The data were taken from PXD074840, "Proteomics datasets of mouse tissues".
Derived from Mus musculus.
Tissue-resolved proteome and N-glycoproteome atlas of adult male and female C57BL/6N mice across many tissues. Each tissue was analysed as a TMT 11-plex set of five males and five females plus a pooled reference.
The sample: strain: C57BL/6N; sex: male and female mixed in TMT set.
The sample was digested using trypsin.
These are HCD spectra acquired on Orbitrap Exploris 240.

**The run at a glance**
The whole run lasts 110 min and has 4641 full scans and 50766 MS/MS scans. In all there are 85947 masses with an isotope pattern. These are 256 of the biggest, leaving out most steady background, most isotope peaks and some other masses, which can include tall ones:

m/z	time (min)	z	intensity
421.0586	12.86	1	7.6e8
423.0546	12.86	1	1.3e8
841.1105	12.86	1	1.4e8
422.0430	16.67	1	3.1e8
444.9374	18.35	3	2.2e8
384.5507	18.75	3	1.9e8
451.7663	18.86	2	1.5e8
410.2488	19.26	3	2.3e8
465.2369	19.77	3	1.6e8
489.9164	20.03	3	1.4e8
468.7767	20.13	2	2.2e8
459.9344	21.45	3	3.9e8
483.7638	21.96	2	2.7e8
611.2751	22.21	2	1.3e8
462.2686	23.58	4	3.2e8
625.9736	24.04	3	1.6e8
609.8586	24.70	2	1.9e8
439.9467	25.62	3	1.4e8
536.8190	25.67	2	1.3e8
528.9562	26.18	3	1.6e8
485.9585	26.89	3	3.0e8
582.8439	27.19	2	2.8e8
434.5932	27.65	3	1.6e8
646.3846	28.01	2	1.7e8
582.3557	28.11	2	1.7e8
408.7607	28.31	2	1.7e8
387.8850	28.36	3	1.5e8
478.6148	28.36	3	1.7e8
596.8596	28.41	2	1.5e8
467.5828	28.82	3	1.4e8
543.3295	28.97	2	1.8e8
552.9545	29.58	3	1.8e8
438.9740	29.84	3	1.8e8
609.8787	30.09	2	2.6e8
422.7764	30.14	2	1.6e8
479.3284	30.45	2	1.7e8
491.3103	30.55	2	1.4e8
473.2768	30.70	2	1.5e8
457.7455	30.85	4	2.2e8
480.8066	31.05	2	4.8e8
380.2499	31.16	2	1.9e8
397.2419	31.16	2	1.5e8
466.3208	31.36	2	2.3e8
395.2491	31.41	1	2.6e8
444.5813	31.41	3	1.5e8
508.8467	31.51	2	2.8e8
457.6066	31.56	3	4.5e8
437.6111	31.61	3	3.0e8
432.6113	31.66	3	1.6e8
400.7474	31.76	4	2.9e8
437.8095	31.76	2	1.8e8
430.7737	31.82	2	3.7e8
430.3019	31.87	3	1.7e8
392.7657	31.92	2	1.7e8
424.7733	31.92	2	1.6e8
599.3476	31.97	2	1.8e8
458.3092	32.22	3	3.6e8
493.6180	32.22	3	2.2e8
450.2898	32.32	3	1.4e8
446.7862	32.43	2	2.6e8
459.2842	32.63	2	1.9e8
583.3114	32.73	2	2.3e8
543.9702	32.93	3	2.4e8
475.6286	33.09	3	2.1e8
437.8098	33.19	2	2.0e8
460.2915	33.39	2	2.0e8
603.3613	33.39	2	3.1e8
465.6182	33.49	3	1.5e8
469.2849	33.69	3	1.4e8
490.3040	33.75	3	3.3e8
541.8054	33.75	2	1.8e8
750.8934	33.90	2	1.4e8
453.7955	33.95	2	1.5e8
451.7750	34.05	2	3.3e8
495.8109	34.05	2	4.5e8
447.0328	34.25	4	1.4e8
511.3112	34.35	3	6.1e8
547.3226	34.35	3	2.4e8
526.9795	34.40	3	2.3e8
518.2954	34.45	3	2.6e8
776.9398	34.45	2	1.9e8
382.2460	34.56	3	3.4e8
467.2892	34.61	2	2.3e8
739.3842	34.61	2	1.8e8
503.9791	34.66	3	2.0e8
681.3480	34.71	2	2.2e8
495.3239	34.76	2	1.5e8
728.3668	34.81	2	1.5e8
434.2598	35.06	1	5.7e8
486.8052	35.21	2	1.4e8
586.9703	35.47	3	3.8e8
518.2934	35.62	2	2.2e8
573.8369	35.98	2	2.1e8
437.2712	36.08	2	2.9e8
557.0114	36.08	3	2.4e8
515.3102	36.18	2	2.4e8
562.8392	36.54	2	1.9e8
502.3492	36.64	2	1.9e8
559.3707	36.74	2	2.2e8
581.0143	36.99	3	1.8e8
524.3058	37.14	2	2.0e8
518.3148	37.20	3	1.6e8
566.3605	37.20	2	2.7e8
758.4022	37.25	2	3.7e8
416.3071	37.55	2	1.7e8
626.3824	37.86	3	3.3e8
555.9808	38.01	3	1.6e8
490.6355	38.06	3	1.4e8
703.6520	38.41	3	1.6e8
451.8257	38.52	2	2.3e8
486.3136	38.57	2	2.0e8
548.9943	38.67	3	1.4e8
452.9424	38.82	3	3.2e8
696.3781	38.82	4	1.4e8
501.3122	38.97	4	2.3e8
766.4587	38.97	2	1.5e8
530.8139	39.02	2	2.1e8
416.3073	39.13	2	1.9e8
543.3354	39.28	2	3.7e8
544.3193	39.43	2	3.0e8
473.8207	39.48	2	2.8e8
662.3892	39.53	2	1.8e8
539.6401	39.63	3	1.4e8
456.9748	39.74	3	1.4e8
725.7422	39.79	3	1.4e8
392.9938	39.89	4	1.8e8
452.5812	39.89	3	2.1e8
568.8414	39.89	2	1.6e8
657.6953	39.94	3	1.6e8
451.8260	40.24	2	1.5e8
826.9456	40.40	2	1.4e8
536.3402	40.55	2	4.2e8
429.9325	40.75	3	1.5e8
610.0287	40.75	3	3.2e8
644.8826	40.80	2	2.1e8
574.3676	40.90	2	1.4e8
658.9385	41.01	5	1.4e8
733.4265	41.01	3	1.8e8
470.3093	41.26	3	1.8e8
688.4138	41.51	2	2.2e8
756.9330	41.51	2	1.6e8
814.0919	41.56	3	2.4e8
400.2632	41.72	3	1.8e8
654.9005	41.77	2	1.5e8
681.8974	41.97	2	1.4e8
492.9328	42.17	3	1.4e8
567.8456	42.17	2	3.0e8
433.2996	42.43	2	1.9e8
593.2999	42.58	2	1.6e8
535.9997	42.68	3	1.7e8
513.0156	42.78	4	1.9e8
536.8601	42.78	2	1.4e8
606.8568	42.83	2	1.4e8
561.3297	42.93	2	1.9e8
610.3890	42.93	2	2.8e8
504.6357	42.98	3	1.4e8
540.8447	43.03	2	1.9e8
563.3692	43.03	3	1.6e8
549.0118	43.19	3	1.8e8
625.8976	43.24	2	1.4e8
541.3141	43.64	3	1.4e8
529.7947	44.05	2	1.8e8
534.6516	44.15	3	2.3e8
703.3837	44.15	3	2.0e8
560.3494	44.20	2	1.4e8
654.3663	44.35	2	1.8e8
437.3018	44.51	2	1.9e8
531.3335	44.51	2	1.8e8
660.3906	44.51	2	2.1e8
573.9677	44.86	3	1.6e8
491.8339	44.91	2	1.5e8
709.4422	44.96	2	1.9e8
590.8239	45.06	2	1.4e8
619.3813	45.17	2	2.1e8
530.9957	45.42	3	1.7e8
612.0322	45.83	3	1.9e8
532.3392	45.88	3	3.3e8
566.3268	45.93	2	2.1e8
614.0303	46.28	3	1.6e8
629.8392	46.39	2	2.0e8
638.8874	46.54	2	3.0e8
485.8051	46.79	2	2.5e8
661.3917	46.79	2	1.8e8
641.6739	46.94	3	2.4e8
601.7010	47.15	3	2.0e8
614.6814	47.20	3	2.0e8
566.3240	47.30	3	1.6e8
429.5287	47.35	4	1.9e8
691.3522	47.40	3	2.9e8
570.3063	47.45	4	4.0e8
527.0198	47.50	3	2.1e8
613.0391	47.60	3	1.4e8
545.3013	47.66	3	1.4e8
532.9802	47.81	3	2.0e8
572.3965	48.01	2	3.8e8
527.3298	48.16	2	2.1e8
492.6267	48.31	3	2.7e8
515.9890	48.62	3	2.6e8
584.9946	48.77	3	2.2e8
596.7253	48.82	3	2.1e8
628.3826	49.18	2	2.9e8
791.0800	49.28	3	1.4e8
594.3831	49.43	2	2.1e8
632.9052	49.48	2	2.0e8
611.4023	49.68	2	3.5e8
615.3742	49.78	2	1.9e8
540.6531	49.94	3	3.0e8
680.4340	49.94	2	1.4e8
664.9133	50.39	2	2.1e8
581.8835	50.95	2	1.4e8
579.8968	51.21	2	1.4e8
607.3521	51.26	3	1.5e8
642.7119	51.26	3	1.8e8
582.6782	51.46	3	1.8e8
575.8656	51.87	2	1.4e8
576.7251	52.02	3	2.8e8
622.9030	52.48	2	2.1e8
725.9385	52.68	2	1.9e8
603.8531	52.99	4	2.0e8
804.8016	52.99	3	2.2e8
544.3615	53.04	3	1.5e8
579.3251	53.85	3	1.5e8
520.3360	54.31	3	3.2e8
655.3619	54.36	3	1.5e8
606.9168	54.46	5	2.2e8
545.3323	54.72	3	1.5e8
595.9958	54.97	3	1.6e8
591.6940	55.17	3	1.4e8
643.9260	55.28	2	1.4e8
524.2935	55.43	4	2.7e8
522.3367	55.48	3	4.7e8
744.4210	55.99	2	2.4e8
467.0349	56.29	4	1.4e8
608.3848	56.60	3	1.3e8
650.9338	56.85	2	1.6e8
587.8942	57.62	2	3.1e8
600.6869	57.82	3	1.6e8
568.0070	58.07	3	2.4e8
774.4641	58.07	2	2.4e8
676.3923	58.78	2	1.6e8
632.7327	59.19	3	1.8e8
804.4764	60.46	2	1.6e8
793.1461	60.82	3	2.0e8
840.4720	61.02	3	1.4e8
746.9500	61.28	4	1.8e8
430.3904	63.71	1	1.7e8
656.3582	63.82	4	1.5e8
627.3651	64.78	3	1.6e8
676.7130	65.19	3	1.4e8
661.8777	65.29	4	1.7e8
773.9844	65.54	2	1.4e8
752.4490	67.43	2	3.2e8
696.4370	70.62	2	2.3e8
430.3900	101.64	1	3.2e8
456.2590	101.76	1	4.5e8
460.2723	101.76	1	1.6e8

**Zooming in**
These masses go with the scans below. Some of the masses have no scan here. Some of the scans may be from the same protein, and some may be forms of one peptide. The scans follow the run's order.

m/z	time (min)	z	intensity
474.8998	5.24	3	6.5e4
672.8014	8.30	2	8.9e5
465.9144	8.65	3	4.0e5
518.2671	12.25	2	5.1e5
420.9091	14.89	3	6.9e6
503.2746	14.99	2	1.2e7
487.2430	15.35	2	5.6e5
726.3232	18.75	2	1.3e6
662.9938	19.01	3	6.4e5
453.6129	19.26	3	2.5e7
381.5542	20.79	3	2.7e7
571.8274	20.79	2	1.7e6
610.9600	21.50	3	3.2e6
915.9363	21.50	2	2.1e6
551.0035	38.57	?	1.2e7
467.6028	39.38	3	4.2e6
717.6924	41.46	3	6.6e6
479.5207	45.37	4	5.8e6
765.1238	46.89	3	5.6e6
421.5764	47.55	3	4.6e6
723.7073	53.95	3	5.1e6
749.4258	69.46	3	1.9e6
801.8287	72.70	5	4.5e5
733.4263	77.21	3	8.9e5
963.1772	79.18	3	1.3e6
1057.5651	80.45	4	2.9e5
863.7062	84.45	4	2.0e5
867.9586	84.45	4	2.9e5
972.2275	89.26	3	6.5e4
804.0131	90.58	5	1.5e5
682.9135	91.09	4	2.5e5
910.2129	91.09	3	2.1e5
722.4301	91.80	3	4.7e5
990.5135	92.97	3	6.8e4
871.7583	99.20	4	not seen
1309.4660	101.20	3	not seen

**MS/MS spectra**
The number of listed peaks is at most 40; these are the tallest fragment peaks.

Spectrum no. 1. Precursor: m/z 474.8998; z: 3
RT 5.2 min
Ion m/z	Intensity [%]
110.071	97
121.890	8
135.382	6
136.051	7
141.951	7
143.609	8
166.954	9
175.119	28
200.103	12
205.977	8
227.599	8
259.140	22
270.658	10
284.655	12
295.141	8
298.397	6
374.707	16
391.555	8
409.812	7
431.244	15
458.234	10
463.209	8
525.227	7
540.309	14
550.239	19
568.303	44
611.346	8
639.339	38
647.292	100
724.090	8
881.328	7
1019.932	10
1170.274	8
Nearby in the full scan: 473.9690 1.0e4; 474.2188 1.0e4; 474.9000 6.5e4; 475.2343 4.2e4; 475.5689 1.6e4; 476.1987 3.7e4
Fragment ions:
y1	175.119
y3	463.209
y4	550.239
y5	647.292
b2	431.244
b3	568.303
b3^2	284.655
b4	639.339
a3	540.309
a4	611.346
immonium H	110.071
Call: [TMT6plex]-NSHAHPSQC[Carbamidomethyl]R
Assignment confidence: secure, 99%
Source protein: Methionyl-tRNA formyltransferase, mitochondrial (Mtfmt, Q9D799)

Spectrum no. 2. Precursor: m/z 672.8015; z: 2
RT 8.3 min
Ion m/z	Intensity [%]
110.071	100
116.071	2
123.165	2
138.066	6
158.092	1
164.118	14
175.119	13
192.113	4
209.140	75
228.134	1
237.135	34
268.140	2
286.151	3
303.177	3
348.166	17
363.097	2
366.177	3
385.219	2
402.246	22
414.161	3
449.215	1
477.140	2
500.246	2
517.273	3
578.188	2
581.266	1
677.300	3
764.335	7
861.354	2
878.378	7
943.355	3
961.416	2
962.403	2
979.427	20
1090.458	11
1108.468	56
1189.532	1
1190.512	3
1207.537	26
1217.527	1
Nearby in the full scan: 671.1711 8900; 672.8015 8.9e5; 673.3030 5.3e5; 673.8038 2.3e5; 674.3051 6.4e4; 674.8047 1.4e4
Fragment ions:
y1	175.119
b5	878.378
y1-17	158.092
y3-18	449.215
Call: [TMT6plex]-MMEPC[Carbamidomethyl]EYR
Assignment confidence: uncertain, 50%
Source protein: Histidine decarboxylase (Hdc, P23738), if the peptide is right

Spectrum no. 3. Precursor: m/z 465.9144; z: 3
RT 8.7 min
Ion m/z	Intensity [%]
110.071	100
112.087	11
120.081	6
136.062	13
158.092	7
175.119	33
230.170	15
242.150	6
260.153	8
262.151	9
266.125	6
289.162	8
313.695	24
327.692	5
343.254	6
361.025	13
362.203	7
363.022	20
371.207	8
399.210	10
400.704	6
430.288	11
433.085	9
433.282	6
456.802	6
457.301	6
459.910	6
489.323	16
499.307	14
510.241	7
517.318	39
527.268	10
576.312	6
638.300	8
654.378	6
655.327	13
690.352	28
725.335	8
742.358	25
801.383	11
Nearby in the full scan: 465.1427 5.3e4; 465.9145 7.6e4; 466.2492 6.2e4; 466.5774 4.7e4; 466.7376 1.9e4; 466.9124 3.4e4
Fragment ions:
y1	175.119
y2	262.151
y3	399.210
y4	527.268
y5	655.327
y6	742.358
b1	343.254
b2	430.288
b3	517.318
b4	654.378
b4^2	327.692
b5^2	371.207
y1-17	158.092
y4-17	510.241
y5-17	638.300
y6-17	725.335
b3-18	499.307
b5-18^2	362.203
a3	489.323
p-18^3	459.910
internal QH	266.125
immonium H	110.071
immonium R-17	112.087
whole tag	230.170
Call: [TMT6plex]-ISSHSQQHSR
Assignment confidence: secure, 99%
Source protein: Small ribosomal subunit protein bS6m (Mrps6, P58064)

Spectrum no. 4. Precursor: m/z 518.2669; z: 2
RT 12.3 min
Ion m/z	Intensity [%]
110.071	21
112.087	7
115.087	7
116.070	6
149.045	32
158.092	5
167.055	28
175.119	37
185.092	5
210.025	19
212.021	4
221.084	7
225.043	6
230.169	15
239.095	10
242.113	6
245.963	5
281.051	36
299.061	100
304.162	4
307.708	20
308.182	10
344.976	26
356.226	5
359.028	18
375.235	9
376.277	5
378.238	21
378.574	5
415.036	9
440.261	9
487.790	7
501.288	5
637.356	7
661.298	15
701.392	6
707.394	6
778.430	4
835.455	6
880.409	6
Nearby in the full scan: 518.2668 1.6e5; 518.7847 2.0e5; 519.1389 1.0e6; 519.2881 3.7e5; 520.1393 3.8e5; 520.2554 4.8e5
Fragment ions:
y1	175.119
y3	375.235
b5	661.298
y1-17	158.092
immonium R-17	112.087
whole tag	230.169
Call: [TMT6plex]-DSGGDVTR
Assignment confidence: probable, 90%
Source protein: 4-hydroxy-2-oxoglutarate aldolase, mitochondrial (Hoga1, Q9DCU9)

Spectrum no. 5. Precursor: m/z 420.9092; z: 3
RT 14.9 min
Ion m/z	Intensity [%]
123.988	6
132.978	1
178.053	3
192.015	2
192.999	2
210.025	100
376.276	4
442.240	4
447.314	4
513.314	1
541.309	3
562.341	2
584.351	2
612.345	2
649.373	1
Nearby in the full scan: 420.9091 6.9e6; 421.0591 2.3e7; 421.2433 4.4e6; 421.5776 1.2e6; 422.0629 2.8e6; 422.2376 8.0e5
Fragment ions:
y1	376.276
y2	447.314
y3	562.341
y4	649.373
b4	442.240
b5	541.309
b6	612.345
a5	513.314
a6	584.351
Call: VRGEVASDAK[TMT6plex]
Assignment confidence: probable, 90%
Source protein: Galectin-1 (Lgals1, P16045)

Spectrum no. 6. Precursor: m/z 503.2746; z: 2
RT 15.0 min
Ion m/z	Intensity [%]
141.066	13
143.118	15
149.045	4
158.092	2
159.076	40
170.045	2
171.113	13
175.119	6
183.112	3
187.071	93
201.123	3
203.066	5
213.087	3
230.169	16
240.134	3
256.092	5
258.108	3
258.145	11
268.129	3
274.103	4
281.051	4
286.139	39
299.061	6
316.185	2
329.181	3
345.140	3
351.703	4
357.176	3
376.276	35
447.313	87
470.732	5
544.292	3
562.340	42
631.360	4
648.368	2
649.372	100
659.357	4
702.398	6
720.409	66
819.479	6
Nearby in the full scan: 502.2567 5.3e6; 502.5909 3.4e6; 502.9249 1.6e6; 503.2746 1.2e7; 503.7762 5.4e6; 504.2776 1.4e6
Compared with scan 5, this peptide measures about 255.17 Da lighter. The peaks in common include scan 5's y1, y2, y3 and y4. Shifted by that mass: that scan's b4 to 187.071 (b2 here), b5 to 286.139 (b3 here), b6 to 357.176 (b4 here).
Fragment ions:
y1	376.276
y2	447.313
y3	562.340
y4	649.372
y5	720.409
y6	819.479
b2	187.071
b3	286.139
b4	357.176
y4-18	631.360
y4-18^2	316.185
y5-18	702.398
y5-18^2	351.703
b3-18	268.129
a2	159.076
a3	258.145
a4	329.181
internal VA-28	143.118
internal VA	171.113
internal SD	203.066
internal ASD-18	256.092
internal ASD	274.103
internal ASDA	345.140
whole tag	230.169
Call: GEVASDAK[TMT6plex]
Assignment confidence: secure, 99%
Source protein: Galectin-1 (Lgals1, P16045)

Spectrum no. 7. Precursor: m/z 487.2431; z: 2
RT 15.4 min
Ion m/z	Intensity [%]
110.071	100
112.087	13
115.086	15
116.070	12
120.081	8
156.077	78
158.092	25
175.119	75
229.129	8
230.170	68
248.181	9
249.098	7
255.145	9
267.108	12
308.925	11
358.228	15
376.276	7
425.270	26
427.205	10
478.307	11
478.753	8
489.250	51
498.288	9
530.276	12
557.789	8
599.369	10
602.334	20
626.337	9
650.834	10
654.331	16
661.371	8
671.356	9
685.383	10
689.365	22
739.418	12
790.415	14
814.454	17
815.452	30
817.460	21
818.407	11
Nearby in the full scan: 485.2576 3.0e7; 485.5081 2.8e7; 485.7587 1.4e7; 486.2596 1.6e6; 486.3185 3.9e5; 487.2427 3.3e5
Fragment ions:
y1	156.077
b3	489.250
b4	602.334
b5	689.365
b6	818.407
y2-18	267.108
b5-18	671.356
a5	661.371
a6	790.415
immonium H	110.071
whole tag	230.170
Call: [TMT6plex]-SGDISEH
Assignment confidence: secure, 99%
Source protein: Transcription factor A, mitochondrial (Tfam, P40630)

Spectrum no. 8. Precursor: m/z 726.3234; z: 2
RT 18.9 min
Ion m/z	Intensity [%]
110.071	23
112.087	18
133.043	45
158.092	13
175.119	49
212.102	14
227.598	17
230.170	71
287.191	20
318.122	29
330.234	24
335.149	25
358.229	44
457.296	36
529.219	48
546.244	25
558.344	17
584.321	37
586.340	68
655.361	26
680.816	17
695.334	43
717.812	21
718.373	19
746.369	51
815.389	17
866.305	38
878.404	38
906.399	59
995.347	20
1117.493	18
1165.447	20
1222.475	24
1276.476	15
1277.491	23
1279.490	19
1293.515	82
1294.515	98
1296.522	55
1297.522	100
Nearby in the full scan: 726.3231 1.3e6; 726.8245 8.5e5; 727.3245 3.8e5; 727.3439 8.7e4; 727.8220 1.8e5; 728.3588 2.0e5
Fragment ions:
y1	175.119
y2	335.149
y4	546.244
y6	866.305
y7	995.347
y9	1165.447
b1	287.191
b2	358.229
b3	457.296
b4	586.340
b5	746.369
b6	906.399
b8	1117.493
y1-17	158.092
y2-17	318.122
y4-17	529.219
a2	330.234
a4	558.344
a5	718.373
a6	878.404
p-17^2	717.812
internal PN	212.102
immonium R-17	112.087
immonium C(cam)	133.043
whole tag	230.170
Call: [TMT6plex]-GAVEC[Carbamidomethyl]C[Carbamidomethyl]PNC[Carbamidomethyl]R
Assignment confidence: secure, 99%
Source protein: DnaJ homolog subfamily A member 1 (Dnaja1, P63037)

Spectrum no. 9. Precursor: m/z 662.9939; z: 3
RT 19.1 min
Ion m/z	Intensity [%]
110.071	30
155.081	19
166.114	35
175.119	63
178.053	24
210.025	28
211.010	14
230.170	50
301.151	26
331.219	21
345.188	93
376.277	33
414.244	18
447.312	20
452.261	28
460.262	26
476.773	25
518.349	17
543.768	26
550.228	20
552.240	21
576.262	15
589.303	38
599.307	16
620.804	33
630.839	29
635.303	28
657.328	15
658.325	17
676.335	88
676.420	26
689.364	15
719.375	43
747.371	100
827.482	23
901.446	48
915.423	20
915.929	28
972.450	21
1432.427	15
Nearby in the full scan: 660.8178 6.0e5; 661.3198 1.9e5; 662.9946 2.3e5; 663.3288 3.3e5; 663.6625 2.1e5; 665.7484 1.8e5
Fragment ions:
y1	175.119
y2^2	166.114
y6	689.364
y6^2	345.188
y11^2	543.768
y13^2	620.804
b1	331.219
b2	460.262
b3	589.303
b4	676.335
b5	747.371
b7	901.446
y9-17	915.423
y10-17	972.450
b4-18	658.325
a5	719.375
internal PG	155.081
whole tag	230.170
Call: [TMT6plex]-TEESAPGPGGADAASERR
Assignment confidence: secure, 99%
Source protein: Multidrug and toxin extrusion protein 1 (Slc47a1, Q8K0H1)

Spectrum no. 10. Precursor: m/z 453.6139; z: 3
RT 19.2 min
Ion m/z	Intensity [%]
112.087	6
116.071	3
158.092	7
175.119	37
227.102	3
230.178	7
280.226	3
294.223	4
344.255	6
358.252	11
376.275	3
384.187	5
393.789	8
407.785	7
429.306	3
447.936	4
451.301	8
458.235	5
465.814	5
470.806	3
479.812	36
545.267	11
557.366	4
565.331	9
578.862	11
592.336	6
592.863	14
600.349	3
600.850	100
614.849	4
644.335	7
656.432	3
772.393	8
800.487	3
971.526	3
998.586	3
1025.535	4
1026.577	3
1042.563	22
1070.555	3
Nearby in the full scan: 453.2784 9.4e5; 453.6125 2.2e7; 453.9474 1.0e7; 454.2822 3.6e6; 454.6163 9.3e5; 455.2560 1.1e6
Fragment ions:
y1	175.119
y4	458.235
y5	545.267
y6	644.335
y7	772.393
b1^2	294.223
b2^2	358.252
b3^2	407.785
b4^2	451.301
b5^2	479.812
b7^2	592.863
y1-17	158.092
y3-17	384.187
b5-18^2	470.806
p-17^3	447.936
internal PE	227.102
immonium R-17	112.087
Call: [TMT6plex]-K[TMT6plex]QVSGPER
Assignment confidence: uncertain, 60%
Source protein: Alpha-crystallin B chain (Cryab, P23927), if the peptide is right

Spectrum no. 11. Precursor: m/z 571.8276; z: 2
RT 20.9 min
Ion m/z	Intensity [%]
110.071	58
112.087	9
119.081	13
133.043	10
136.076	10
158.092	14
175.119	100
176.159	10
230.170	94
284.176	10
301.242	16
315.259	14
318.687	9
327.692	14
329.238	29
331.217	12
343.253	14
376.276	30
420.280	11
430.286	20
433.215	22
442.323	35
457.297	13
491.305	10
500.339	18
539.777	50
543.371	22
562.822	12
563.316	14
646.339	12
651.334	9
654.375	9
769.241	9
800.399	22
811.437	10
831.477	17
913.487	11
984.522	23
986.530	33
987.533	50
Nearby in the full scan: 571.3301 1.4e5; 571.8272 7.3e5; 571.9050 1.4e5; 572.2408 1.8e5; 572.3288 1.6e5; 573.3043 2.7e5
Fragment ions:
y1	175.119
y7	800.399
b1	343.253
b2	430.286
b6	831.477
y1-17	158.092
a1	315.259
p-18^2	562.822
p-17^2	563.316
immonium H	110.071
immonium R-17	112.087
whole tag	230.170
Call: [TMT6plex]-LSVSSQHR
Assignment confidence: probable, 95%
Source protein: N-acetyltransferase family 8 member 2 (Nat8f2, Q8CHQ9) (or a close relative)

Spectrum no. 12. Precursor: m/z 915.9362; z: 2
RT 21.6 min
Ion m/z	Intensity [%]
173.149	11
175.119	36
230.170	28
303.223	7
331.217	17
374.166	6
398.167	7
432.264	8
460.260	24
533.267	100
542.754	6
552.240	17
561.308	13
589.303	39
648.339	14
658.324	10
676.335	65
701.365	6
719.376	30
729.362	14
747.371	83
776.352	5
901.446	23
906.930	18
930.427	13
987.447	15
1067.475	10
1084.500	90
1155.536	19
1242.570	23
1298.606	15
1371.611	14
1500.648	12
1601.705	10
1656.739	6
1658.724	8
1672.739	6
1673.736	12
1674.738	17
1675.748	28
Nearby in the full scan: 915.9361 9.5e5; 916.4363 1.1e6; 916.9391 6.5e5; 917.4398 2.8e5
Against scan 9, the neutral mass is about 156.10 Da lighter. Recurring here: that scan's b1, b2, b3, b4, b5, b7 and y1. Moved by the same mass, divided by the ion's charge: that scan's y6 to 533.267 (y5 here), y13^2 to 542.754 (y12^2 here).
Fragment ions:
y1	175.119
y5	533.267
y8	776.352
y10	930.427
y11	987.447
y12	1084.500
y12^2	542.754
y13	1155.536
y14	1242.570
y15	1371.611
y16	1500.648
b1	331.217
b2	460.260
b3	589.303
b4	676.335
b5	747.371
b7	901.446
b12	1298.606
b16	1656.739
y3-17	374.166
y12-17	1067.475
b4-18	658.324
b5-18	729.362
a1	303.223
a2	432.264
a3	561.308
a4	648.339
a5	719.376
p-18^2	906.930
internal PGGAD	398.167
whole tag	230.170
Call: [TMT6plex]-TEESAPGPGGADAASER
Assignment confidence: secure, 99%
Source protein: Multidrug and toxin extrusion protein 1 (Slc47a1, Q8K0H1)

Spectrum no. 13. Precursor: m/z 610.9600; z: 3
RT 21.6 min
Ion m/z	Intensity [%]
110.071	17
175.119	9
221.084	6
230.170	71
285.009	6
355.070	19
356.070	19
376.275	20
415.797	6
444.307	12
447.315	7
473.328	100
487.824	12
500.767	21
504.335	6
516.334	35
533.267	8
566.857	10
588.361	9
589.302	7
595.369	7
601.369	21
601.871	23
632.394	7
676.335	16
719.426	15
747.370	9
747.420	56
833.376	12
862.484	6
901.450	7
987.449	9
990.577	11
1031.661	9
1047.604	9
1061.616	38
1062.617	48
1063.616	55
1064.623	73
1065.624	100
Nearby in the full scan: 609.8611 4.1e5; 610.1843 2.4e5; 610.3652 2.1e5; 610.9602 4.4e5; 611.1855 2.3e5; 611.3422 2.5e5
Same neutral mass as scan 12, at another charge and at about the same time. Shared peaks include that scan's b3, b4, b5, b7, y1, y5 and y11.
Fragment ions:
y1	175.119
y5	533.267
y9	833.376
y11	987.449
b3	589.302
b4	676.335
b5	747.370
b7	901.450
whole tag	230.170
Call: [TMT6plex]-TEESAPGPGGADAASER
Assignment confidence: probable, 90%
Source protein: Multidrug and toxin extrusion protein 1 (Slc47a1, Q8K0H1)

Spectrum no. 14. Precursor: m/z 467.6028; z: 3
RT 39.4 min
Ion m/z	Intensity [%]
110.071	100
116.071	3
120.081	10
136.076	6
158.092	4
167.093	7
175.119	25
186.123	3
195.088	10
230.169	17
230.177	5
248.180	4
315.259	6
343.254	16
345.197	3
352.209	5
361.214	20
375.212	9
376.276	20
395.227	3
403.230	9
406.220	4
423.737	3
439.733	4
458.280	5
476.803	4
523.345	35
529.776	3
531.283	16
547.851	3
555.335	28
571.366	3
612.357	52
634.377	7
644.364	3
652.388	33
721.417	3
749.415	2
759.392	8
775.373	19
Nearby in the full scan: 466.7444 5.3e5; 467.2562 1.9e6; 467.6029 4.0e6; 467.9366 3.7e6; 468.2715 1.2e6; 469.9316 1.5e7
Fragment ions:
y1	376.276
y2	523.345
y3	652.388
y4^2	395.227
y5^2	423.737
y7^2	529.776
b1	343.254
b3	555.335
b4	612.357
b5	749.415
b5^2	375.212
b6^2	439.733
y3-18	634.377
a1	315.259
a5	721.417
internal GH-28	167.093
internal GH	195.088
immonium H	110.071
immonium F	120.081
whole tag	230.169
Call: [TMT6plex]-LPDGHEFK[TMT6plex]
Assignment confidence: secure, 99%
Source protein: Galectin-1 (Lgals1, P16045)

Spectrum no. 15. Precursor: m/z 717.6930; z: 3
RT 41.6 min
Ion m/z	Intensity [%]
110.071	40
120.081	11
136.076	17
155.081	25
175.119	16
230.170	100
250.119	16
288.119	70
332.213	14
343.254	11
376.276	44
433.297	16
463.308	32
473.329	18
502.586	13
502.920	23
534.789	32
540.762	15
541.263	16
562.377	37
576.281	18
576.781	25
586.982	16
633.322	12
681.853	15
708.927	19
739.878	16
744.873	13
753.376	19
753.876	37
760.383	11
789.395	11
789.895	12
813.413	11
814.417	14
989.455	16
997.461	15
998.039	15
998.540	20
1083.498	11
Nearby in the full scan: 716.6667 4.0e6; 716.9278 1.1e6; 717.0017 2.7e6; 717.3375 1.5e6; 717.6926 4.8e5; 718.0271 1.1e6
Fragment ions: no assignments
Call: no peptide assigned

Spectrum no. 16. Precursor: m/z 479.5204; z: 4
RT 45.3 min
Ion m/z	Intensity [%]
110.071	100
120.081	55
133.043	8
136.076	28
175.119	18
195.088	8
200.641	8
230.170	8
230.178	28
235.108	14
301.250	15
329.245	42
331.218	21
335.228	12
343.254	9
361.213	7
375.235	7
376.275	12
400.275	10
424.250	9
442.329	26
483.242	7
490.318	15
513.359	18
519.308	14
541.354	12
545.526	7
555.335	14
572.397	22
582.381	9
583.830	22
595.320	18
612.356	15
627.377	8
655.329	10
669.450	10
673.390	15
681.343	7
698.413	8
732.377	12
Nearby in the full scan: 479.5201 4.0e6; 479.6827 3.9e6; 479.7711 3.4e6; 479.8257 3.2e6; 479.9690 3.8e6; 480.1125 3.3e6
Relative to scan 14, the neutral mass is about 514.27 Da heavier. Recurring here: that scan's b1, b3 and b4.
Fragment ions:
y1	175.119
y6^2	519.308
y7^2	583.830
b1	343.254
b3	555.335
b4	612.356
immonium H	110.071
immonium F	120.081
whole tag	230.170
Call: [TMT6plex]-LPDGHEFK[TMT6plex]FPNR
Assignment confidence: secure, 99%
Source protein: Galectin-1 (Lgals1, P16045)

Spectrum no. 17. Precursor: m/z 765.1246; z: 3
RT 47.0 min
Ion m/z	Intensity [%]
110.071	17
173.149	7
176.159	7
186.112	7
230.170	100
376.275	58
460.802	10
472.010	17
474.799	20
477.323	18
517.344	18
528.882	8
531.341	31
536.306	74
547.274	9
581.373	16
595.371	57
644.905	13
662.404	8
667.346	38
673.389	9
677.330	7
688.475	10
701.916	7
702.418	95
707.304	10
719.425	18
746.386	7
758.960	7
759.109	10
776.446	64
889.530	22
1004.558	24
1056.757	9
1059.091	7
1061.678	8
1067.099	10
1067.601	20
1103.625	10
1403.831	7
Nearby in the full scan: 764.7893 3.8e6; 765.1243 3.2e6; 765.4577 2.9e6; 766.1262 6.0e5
Fragment ions: no assignments
Call: none found

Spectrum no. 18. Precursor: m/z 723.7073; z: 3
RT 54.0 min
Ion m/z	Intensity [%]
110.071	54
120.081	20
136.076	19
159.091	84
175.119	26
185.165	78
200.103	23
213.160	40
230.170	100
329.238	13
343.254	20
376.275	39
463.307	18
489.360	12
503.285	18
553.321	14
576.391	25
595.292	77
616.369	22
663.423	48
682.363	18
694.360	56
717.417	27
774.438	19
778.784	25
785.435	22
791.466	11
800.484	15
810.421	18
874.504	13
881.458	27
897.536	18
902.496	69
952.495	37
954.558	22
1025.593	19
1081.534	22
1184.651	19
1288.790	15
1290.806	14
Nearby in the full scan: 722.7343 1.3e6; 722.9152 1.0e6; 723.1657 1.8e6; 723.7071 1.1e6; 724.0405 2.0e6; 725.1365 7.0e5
Fragment ions:
y1	175.119
y4	553.321
y5	682.363
y6	810.421
y7	881.458
y8	952.495
y9	1081.534
b1	343.254
b2	503.285
b3	616.369
b4	717.417
b5	774.438
b6	902.496
a6	874.504
immonium H	110.071
immonium W	159.091
whole tag	230.170
Call: [TMT6plex]-LC[Carbamidomethyl]LTGQWEAAQELQHR
Assignment confidence: secure, 99%
Source protein: 4-hydroxy-2-oxoglutarate aldolase, mitochondrial (Hoga1, Q9DCU9)

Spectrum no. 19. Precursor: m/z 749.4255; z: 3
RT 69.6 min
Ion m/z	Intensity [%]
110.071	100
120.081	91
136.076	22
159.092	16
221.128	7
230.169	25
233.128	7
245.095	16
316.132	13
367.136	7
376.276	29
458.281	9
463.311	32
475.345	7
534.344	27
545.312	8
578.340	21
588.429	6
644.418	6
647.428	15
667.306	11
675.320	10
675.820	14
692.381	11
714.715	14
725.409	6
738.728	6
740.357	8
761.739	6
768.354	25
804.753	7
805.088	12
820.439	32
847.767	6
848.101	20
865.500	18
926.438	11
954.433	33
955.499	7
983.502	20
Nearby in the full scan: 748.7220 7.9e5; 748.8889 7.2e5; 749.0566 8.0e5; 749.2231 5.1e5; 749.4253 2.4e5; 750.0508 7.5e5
Fragment ions:
y1	376.276
y2	475.345
y3	588.429
b4	644.418
immonium H	110.071
immonium F	120.081
whole tag	230.169
Call: [TMT6plex]-LSTLPSDFC[Carbamidomethyl]GLTHLVK[TMT6plex]
Assignment confidence: probable, 90%
Source protein: Leucine-rich repeat-containing protein 59 (Lrrc59, Q922Q8)

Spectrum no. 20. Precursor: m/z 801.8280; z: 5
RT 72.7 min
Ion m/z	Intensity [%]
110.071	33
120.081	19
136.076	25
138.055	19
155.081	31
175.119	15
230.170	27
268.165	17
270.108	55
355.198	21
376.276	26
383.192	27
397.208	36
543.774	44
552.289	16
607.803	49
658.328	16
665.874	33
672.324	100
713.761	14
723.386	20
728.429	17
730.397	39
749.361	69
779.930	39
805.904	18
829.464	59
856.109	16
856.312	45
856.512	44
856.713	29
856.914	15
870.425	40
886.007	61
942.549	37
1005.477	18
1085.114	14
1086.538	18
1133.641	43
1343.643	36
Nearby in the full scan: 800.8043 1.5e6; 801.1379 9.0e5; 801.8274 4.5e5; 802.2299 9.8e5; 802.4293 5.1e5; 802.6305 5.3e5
Fragment ions:
y1	175.119
y6	730.397
y9^2	665.874
y10^2	723.386
y11^2	779.930
y12^2	829.464
y13^2	886.007
y14^2	942.549
y17^2	1085.114
y18^2	1133.641
b4	728.429
b8	1086.538
b8^2	543.774
b9^2	607.803
b10	1343.643
b10^2	672.324
b12^2	749.361
b13^2	805.904
b14^2	870.425
internal PG	155.081
internal PGL	268.165
internal PGD	270.108
internal PGDI	383.192
internal EPGL	397.208
immonium H	110.071
immonium F	120.081
whole tag	230.170
Call: [TMT6plex]-ITFHGEGDQEPGLEPGDIIIVLDQK[TMT6plex]DHAVFTR
Assignment confidence: secure, 99%
Source protein: DnaJ homolog subfamily A member 1 (Dnaja1, P63037)

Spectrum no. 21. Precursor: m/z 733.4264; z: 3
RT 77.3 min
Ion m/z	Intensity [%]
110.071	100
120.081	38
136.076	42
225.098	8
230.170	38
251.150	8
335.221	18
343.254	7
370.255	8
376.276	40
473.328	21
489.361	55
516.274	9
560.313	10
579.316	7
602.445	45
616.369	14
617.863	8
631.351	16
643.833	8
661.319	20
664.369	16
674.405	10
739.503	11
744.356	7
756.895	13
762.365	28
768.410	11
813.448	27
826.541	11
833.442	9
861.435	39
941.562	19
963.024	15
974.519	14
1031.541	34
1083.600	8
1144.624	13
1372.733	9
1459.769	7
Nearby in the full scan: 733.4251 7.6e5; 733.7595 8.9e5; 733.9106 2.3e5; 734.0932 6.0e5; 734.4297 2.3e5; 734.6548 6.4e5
Fragment ions:
y1	376.276
y2	489.361
y3	602.445
y4	739.503
y4^2	370.255
y5	826.541
y6	941.562
b4	661.319
b5	762.365
b6	861.435
b7	974.519
b8	1031.541
b9	1144.624
b11	1372.733
b12	1459.769
b5-18	744.356
a6	833.442
internal SH	225.098
internal HL	251.150
immonium H	110.071
whole tag	230.170
Call: [TMT6plex]-GVC[Carbamidomethyl]DTVLGLLDSHLIK[TMT6plex]
Assignment confidence: secure, 99%
Source protein: 14-3-3 protein sigma (Sfn, O70456)

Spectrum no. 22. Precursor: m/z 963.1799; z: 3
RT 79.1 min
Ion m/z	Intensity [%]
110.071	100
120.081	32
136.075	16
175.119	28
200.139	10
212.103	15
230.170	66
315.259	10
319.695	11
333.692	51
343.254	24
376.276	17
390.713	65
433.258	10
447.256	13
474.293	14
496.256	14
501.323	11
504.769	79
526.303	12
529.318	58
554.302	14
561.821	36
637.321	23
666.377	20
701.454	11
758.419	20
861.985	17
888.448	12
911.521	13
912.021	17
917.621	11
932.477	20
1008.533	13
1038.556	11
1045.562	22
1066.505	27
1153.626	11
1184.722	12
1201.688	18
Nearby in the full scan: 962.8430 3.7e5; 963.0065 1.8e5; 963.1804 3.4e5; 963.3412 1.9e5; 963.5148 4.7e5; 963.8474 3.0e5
Fragment ions:
y1	175.119
y9	1153.626
y12^2	861.985
y13^2	911.521
b1	343.254
b2	474.293
b7	1066.505
b14^2	1038.556
a1	315.259
immonium F	120.081
immonium Y	136.075
whole tag	230.170
y13^2 M+1	912.021
Call: [TMT6plex]-LMYGQEDVPK[TMT6plex]DVLEYVVFER
Assignment confidence: probable, 90%
Source protein: Large ribosomal subunit protein mL45 (Mrpl45, Q9D0Q7)

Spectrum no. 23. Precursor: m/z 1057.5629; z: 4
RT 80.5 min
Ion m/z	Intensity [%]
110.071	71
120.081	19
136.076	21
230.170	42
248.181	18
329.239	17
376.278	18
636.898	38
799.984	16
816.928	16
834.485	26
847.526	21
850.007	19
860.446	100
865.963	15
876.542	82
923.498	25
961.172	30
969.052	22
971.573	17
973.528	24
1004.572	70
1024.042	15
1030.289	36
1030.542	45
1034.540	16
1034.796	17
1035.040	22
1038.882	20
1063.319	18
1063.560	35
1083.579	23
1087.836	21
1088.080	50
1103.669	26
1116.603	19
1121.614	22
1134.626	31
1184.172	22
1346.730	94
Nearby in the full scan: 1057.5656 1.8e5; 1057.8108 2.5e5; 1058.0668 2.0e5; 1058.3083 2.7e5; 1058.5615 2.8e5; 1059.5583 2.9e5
Fragment ions:
y8	860.446
y9	973.528
y12	1346.730
b1	329.239
b14^2	834.485
b17^2	969.052
b18^2	1004.572
b20^2	1134.626
b21^2	1184.172
b25^3	961.172
immonium H	110.071
immonium F	120.081
immonium Y	136.076
whole tag	230.170
Call: [TMT6plex]-VAVLQALASTVNRDPTAAPYVFHDDPYLIPTSALESR
Assignment confidence: probable, 90%
Source protein: Small ribosomal subunit protein mS39 (Ptcd3, Q14C51)

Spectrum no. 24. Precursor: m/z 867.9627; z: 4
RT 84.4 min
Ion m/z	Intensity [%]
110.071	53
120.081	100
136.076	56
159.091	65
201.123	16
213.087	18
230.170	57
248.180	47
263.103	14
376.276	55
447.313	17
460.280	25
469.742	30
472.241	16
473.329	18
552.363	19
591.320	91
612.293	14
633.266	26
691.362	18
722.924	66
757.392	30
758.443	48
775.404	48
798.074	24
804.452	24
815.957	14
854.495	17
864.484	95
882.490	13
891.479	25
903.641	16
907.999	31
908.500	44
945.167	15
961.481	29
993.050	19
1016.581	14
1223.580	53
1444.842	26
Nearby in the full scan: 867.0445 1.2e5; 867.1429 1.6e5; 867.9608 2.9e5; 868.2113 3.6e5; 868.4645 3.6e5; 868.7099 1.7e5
Fragment ions:
y1	376.276
y4	903.641
y6^2	552.363
y9	1444.842
y9^2	722.924
y10^2	758.443
y11^2	815.957
y12^2	864.484
y13^2	907.999
y15^2	993.050
b2	460.280
b3	591.320
b5	775.404
b6	961.481
b8	1223.580
b5-18	757.392
internal LS	201.123
internal PD	213.087
internal FD	263.103
internal PSWFD	633.266
immonium F	120.081
immonium W	159.091
whole tag	230.170
y13^2 M+1	908.500
Call: [TMT6plex]-MVMPSWFDLM[Oxidation]GLSPDAPEDEAGIK[TMT6plex]K[TMT6plex] at M+1
Assignment confidence: probable, 90%
Source protein: Acyl-protein thioesterase 2 (Lypla2, Q9WTL7)

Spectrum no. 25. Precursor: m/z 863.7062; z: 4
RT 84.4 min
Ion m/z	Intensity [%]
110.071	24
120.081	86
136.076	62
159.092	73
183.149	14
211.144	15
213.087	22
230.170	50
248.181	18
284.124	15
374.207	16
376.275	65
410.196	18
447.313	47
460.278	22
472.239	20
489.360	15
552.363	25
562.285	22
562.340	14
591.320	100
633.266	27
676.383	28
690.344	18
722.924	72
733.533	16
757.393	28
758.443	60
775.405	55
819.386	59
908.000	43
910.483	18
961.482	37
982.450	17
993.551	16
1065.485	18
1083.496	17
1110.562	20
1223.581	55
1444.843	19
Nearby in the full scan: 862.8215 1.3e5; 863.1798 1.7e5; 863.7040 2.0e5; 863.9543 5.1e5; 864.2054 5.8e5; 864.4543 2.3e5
Fragment ions:
y1	376.275
y2	733.533
y6^2	552.363
y9	1444.843
y9^2	722.924
y10^2	758.443
y13^2	908.000
b2	460.278
b3	591.320
b5	775.405
b6	961.482
b8	1223.581
b5-18	757.393
internal PD	213.087
internal PDA	284.124
internal PSWFD	633.266
immonium F	120.081
immonium W	159.092
whole tag	230.170
Call: [TMT6plex]-MVMPSWFDLMGLSPDAPEDEAGIK[TMT6plex]K[TMT6plex]
Assignment confidence: probable, 90%
Source protein: Acyl-protein thioesterase 2 (Lypla2, Q9WTL7)

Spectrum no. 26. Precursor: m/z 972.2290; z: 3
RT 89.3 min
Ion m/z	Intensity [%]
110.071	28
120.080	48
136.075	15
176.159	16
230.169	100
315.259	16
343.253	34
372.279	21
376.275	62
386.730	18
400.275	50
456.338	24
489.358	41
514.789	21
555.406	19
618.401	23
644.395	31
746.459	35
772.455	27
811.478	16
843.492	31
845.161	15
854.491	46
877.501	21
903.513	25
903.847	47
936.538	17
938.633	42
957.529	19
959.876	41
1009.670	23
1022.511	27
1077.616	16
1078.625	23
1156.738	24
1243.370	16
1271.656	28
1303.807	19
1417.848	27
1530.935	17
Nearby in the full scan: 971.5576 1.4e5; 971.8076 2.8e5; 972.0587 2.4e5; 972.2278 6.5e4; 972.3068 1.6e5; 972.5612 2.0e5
Fragment ions:
y6	938.633
y7	1009.670
y8	1156.738
y9	1303.807
y10	1417.848
y11	1530.935
b2	400.275
b4	644.395
b5	772.455
b6	843.492
b7	957.529
b10	1271.656
a2	372.279
immonium F	120.080
whole tag	230.169
Call: [TMT6plex]-GLPFQANAQDIINFFAPLK[TMT6plex]PVR
Assignment confidence: secure, 98%
Source protein: G-rich sequence factor 1 (Grsf1, Q8C5Q4)
Likely also present: [TMT6plex]-ILVVADNNK[TMT6plex]DGK[TMT6plex]ISFEEFVSLMQELK[TMT6plex], charge 4, m/z 971.56; its peaks: y1 376.275, b2 456.338, y2 489.358, b3 555.406, y3 618.401, y4 746.459, y5 877.501, y7 1077.616

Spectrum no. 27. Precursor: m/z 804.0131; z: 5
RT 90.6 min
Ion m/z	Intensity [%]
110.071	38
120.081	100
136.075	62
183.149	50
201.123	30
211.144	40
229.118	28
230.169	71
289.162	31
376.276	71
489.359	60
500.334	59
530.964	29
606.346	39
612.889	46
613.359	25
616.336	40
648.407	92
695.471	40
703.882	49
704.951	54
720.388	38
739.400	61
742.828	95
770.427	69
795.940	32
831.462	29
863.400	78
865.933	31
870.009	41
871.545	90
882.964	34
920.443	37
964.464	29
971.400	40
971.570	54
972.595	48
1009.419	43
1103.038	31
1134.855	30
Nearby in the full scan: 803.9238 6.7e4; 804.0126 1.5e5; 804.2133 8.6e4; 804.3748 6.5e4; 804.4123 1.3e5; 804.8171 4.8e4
Fragment ions:
y2	289.162
y13^2	882.964
b10^2	742.828
b12^2	863.400
immonium F	120.081
whole tag	230.169
Call: [TMT6plex]-RGEDLFMC[Carbamidomethyl]MDIQLVEALC[Carbamidomethyl]GFQK[TMT6plex]PISTLDNR at M+1
Assignment confidence: uncertain, 50%
Other possibilities: [TMT6plex]-HTSTEQNTFYSWK[TMT6plex]GLFSHSRNTYGHGSAK[TMT6plex] (outside chance, 10%)
More than one sequence is compatible with the scan.
Source protein: DnaJ homolog subfamily A member 1 (Dnaja1, P63037), if the peptide is right

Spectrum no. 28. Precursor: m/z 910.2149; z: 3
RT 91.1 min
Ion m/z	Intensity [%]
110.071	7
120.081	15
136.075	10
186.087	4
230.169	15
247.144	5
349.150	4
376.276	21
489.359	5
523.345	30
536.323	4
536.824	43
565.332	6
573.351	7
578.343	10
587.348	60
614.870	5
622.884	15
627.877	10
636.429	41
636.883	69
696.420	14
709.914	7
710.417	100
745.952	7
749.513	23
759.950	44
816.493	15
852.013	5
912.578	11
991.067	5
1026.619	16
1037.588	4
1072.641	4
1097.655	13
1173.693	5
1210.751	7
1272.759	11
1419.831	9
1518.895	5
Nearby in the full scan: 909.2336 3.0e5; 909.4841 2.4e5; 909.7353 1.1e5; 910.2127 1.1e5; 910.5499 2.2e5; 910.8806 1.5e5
Fragment ions:
y1	376.276
y2	523.345
y3	636.429
y4	749.513
y5	912.578
y6	1026.619
y7	1097.655
y8	1210.751
b5	1072.641
b5^2	536.824
b6	1173.693
b6^2	587.348
b7	1272.759
b7^2	636.883
b8	1419.831
b8^2	710.417
b9	1518.895
b9^2	759.950
b10^2	816.493
b11^2	852.013
b6-18^2	578.343
b7-18^2	627.877
internal AN	186.087
internal VF	247.144
internal ANY	349.150
immonium F	120.081
immonium Y	136.075
whole tag	230.169
Call: [TMT6plex]-K[TMT6plex]LEQDTVFVLANYILFK[TMT6plex]
Assignment confidence: secure, 99%
Source protein: Alpha-1-antitrypsin 1-5 (Serpina1e, Q00898)

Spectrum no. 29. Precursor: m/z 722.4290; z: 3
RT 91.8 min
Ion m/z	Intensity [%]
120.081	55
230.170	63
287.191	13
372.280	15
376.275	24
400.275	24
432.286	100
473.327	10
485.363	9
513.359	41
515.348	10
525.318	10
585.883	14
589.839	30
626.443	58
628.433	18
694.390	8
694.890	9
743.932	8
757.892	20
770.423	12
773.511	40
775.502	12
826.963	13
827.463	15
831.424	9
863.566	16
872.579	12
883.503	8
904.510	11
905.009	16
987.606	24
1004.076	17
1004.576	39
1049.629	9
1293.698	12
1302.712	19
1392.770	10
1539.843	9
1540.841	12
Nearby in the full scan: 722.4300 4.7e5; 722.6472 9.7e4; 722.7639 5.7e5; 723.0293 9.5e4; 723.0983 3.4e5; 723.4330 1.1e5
Fragment ions:
y1	376.275
y5	863.566
y5^2	432.286
y7	1049.629
y7^2	525.318
y8^2	589.839
y9	1293.698
y10	1392.770
y11	1539.843
y11^2	770.423
y12^2	826.963
y13^2	883.503
b1	287.191
b2	400.275
b3	513.359
b4	626.443
b5	773.511
b6	872.579
b7	987.606
b10	1302.712
y2-17	515.348
y3-17	628.433
y4-17	775.502
a2	372.280
a3	485.363
immonium F	120.081
whole tag	230.170
y12^2 M+1	827.463
y11 M+1	1540.841
Call: [TMT6plex]-GLLLFVDEADAFLRK[TMT6plex]
Assignment confidence: secure, 99%
Source protein: ATPase family AAA domain-containing protein 3A (Atad3a, Q925I1)

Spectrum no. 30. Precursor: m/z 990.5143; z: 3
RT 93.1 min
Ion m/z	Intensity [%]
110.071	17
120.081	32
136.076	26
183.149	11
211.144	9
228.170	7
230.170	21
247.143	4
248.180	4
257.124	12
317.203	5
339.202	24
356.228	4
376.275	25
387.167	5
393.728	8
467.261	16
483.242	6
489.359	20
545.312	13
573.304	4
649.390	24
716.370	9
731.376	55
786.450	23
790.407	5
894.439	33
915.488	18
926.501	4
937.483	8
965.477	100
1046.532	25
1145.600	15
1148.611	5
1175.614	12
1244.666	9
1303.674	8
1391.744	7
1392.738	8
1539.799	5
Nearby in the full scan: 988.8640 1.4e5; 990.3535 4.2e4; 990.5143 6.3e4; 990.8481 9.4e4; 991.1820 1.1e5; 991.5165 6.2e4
Fragment ions:
y1	376.275
y2	489.359
y3	649.390
y4	786.450
y4^2	393.728
y5	915.488
y6	1046.532
y7	1145.600
y7^2	573.304
y8	1244.666
y9	1391.744
b1	317.203
b3	545.312
b5	731.376
b6	894.439
b7	965.477
b9	1175.614
b10	1303.674
a7	937.483
internal PL-28	183.149
internal PL	211.144
internal FV	247.143
internal QQ	257.124
internal PLQ	339.202
internal PLQQ	467.261
immonium H	110.071
immonium F	120.081
immonium Y	136.076
whole tag	230.170
y9 M+1	1392.738
Call: [TMT6plex]-SLDADYAPLQQFFVVMEHC[Carbamidomethyl]LK[TMT6plex]
Assignment confidence: secure, 99%
Source protein: RUN and FYVE domain-containing protein 1 (Rufy1, Q8BIJ7)

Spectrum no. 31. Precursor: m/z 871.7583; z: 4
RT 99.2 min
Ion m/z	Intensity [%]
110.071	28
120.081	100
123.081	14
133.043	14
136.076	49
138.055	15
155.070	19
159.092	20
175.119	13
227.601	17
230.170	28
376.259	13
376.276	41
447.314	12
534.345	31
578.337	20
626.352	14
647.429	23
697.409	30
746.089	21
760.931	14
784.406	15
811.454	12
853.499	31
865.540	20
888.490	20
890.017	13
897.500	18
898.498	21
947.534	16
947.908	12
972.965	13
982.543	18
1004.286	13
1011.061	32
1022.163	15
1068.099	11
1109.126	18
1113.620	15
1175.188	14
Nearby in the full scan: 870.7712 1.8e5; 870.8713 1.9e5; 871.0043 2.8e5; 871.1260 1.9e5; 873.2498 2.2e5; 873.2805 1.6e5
Fragment ions:
y1	376.276
y2	447.314
y3	534.345
y4	697.409
y6	853.499
b9^2	760.931
b10^2	811.454
b12^2	897.500
b14^2	982.543
b15^2	1011.061
b12-18^2	888.490
b17-18^2	1109.126
immonium F	120.081
immonium Y	136.076
immonium W	159.092
whole tag	230.170
Call: [TMT6plex]-AFVTDWDK[TMT6plex]VTATVAGLTLLAVGVYSAK[TMT6plex]
Assignment confidence: probable, 90%
Source protein: ATPase family AAA domain-containing protein 3A (Atad3a, Q925I1)

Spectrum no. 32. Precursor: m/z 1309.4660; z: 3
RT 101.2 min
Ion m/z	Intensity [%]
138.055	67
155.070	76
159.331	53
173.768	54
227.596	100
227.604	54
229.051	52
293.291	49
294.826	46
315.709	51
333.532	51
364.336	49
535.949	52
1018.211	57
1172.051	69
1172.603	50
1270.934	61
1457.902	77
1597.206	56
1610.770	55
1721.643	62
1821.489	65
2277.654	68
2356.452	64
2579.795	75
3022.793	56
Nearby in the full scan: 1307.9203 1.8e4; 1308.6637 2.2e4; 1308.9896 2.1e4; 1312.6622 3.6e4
Fragment ions: no assignments
Call: no reliable match

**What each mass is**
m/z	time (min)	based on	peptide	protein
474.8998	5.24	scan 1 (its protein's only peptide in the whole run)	[TMT6plex]-NSHAHPSQC[Carbamidomethyl]R	Mtfmt (rests on one peptide)
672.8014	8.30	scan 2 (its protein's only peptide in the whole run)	[TMT6plex]-MMEPC[Carbamidomethyl]EYR (uncertain)	Hdc, if the peptide is right (rests on one peptide)
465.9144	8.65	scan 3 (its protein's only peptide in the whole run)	[TMT6plex]-ISSHSQQHSR	Mrps6 (rests on one peptide)
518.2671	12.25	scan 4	[TMT6plex]-DSGGDVTR	Hoga1
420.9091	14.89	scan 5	VRGEVASDAK[TMT6plex]	Lgals1
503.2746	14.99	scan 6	GEVASDAK[TMT6plex]	Lgals1
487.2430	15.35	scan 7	[TMT6plex]-SGDISEH	Tfam
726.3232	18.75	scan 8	[TMT6plex]-GAVEC[Carbamidomethyl]C[Carbamidomethyl]PNC[Carbamidomethyl]R	Dnaja1
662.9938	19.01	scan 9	[TMT6plex]-TEESAPGPGGADAASERR	Slc47a1
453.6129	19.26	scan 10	[TMT6plex]-K[TMT6plex]QVSGPER (uncertain)	Cryab, if the peptide is right
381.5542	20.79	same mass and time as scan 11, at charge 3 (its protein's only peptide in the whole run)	[TMT6plex]-LSVSSQHR	Nat8f2 (or a close relative) (rests on one peptide)
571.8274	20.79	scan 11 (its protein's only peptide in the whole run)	[TMT6plex]-LSVSSQHR	Nat8f2 (or a close relative) (rests on one peptide)
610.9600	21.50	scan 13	[TMT6plex]-TEESAPGPGGADAASER	Slc47a1
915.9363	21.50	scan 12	[TMT6plex]-TEESAPGPGGADAASER	Slc47a1
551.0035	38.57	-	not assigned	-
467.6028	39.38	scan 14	[TMT6plex]-LPDGHEFK[TMT6plex]	Lgals1
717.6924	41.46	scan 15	not assigned	-
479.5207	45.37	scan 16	[TMT6plex]-LPDGHEFK[TMT6plex]FPNR	Lgals1
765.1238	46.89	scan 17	not assigned	-
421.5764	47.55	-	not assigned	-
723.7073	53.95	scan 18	[TMT6plex]-LC[Carbamidomethyl]LTGQWEAAQELQHR	Hoga1
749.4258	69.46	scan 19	[TMT6plex]-LSTLPSDFC[Carbamidomethyl]GLTHLVK[TMT6plex]	Lrrc59
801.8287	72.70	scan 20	[TMT6plex]-ITFHGEGDQEPGLEPGDIIIVLDQK[TMT6plex]DHAVFTR	Dnaja1
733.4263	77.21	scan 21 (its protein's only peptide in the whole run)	[TMT6plex]-GVC[Carbamidomethyl]DTVLGLLDSHLIK[TMT6plex]	Sfn (rests on one peptide)
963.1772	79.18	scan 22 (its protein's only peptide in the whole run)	[TMT6plex]-LMYGQEDVPK[TMT6plex]DVLEYVVFER	Mrpl45 (rests on one peptide)
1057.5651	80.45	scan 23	[TMT6plex]-VAVLQALASTVNRDPTAAPYVFHDDPYLIPTSALESR	Ptcd3
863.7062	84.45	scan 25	[TMT6plex]-MVMPSWFDLMGLSPDAPEDEAGIK[TMT6plex]K[TMT6plex]	Lypla2
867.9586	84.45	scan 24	[TMT6plex]-MVMPSWFDLM[Oxidation]GLSPDAPEDEAGIK[TMT6plex]K[TMT6plex] at M+1	Lypla2
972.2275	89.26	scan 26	[TMT6plex]-GLPFQANAQDIINFFAPLK[TMT6plex]PVR	Grsf1
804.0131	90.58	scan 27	[TMT6plex]-RGEDLFMC[Carbamidomethyl]MDIQLVEALC[Carbamidomethyl]GFQK[TMT6plex]PISTLDNR at M+1 (uncertain)	Dnaja1, if the peptide is right
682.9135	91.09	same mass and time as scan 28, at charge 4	[TMT6plex]-K[TMT6plex]LEQDTVFVLANYILFK[TMT6plex]	Serpina1e
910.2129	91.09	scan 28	[TMT6plex]-K[TMT6plex]LEQDTVFVLANYILFK[TMT6plex]	Serpina1e
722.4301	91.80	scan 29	[TMT6plex]-GLLLFVDEADAFLRK[TMT6plex]	Atad3a
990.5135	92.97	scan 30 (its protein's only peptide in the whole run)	[TMT6plex]-SLDADYAPLQQFFVVMEHC[Carbamidomethyl]LK[TMT6plex]	Rufy1 (rests on one peptide)
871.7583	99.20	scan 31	[TMT6plex]-AFVTDWDK[TMT6plex]VTATVAGLTLLAVGVYSAK[TMT6plex]	Atad3a
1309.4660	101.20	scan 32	not assigned	-

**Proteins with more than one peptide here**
- Scans 4 and 18: 2 peptides of 4-hydroxy-2-oxoglutarate aldolase, mitochondrial (Hoga1, Q9DCU9). These scans cover residues 191-198 and 250-265 of its 321 residues.
- Scans 5, 6, 14 and 16: 4 peptides of Galectin-1 (Lgals1, P16045). These scans cover residues 20-29 and 101-112 of its 135 residues.
- Scans 8 and 20: 2 peptides of DnaJ homolog subfamily A member 1 (Dnaja1, P63037). These scans cover residues 145-154 and 222-253 of its 397 residues. Scan 27 may belong here too.
- Scans 9, 12 and 13: 2 peptides of Multidrug and toxin extrusion protein 1 (Slc47a1, Q8K0H1). These scans cover residues 4-21 of its 567 residues.
- Scans 29 and 31: 2 peptides of ATPase family AAA domain-containing protein 3A (Atad3a, Q925I1). These scans cover residues 238-264 and 404-418 of its 591 residues.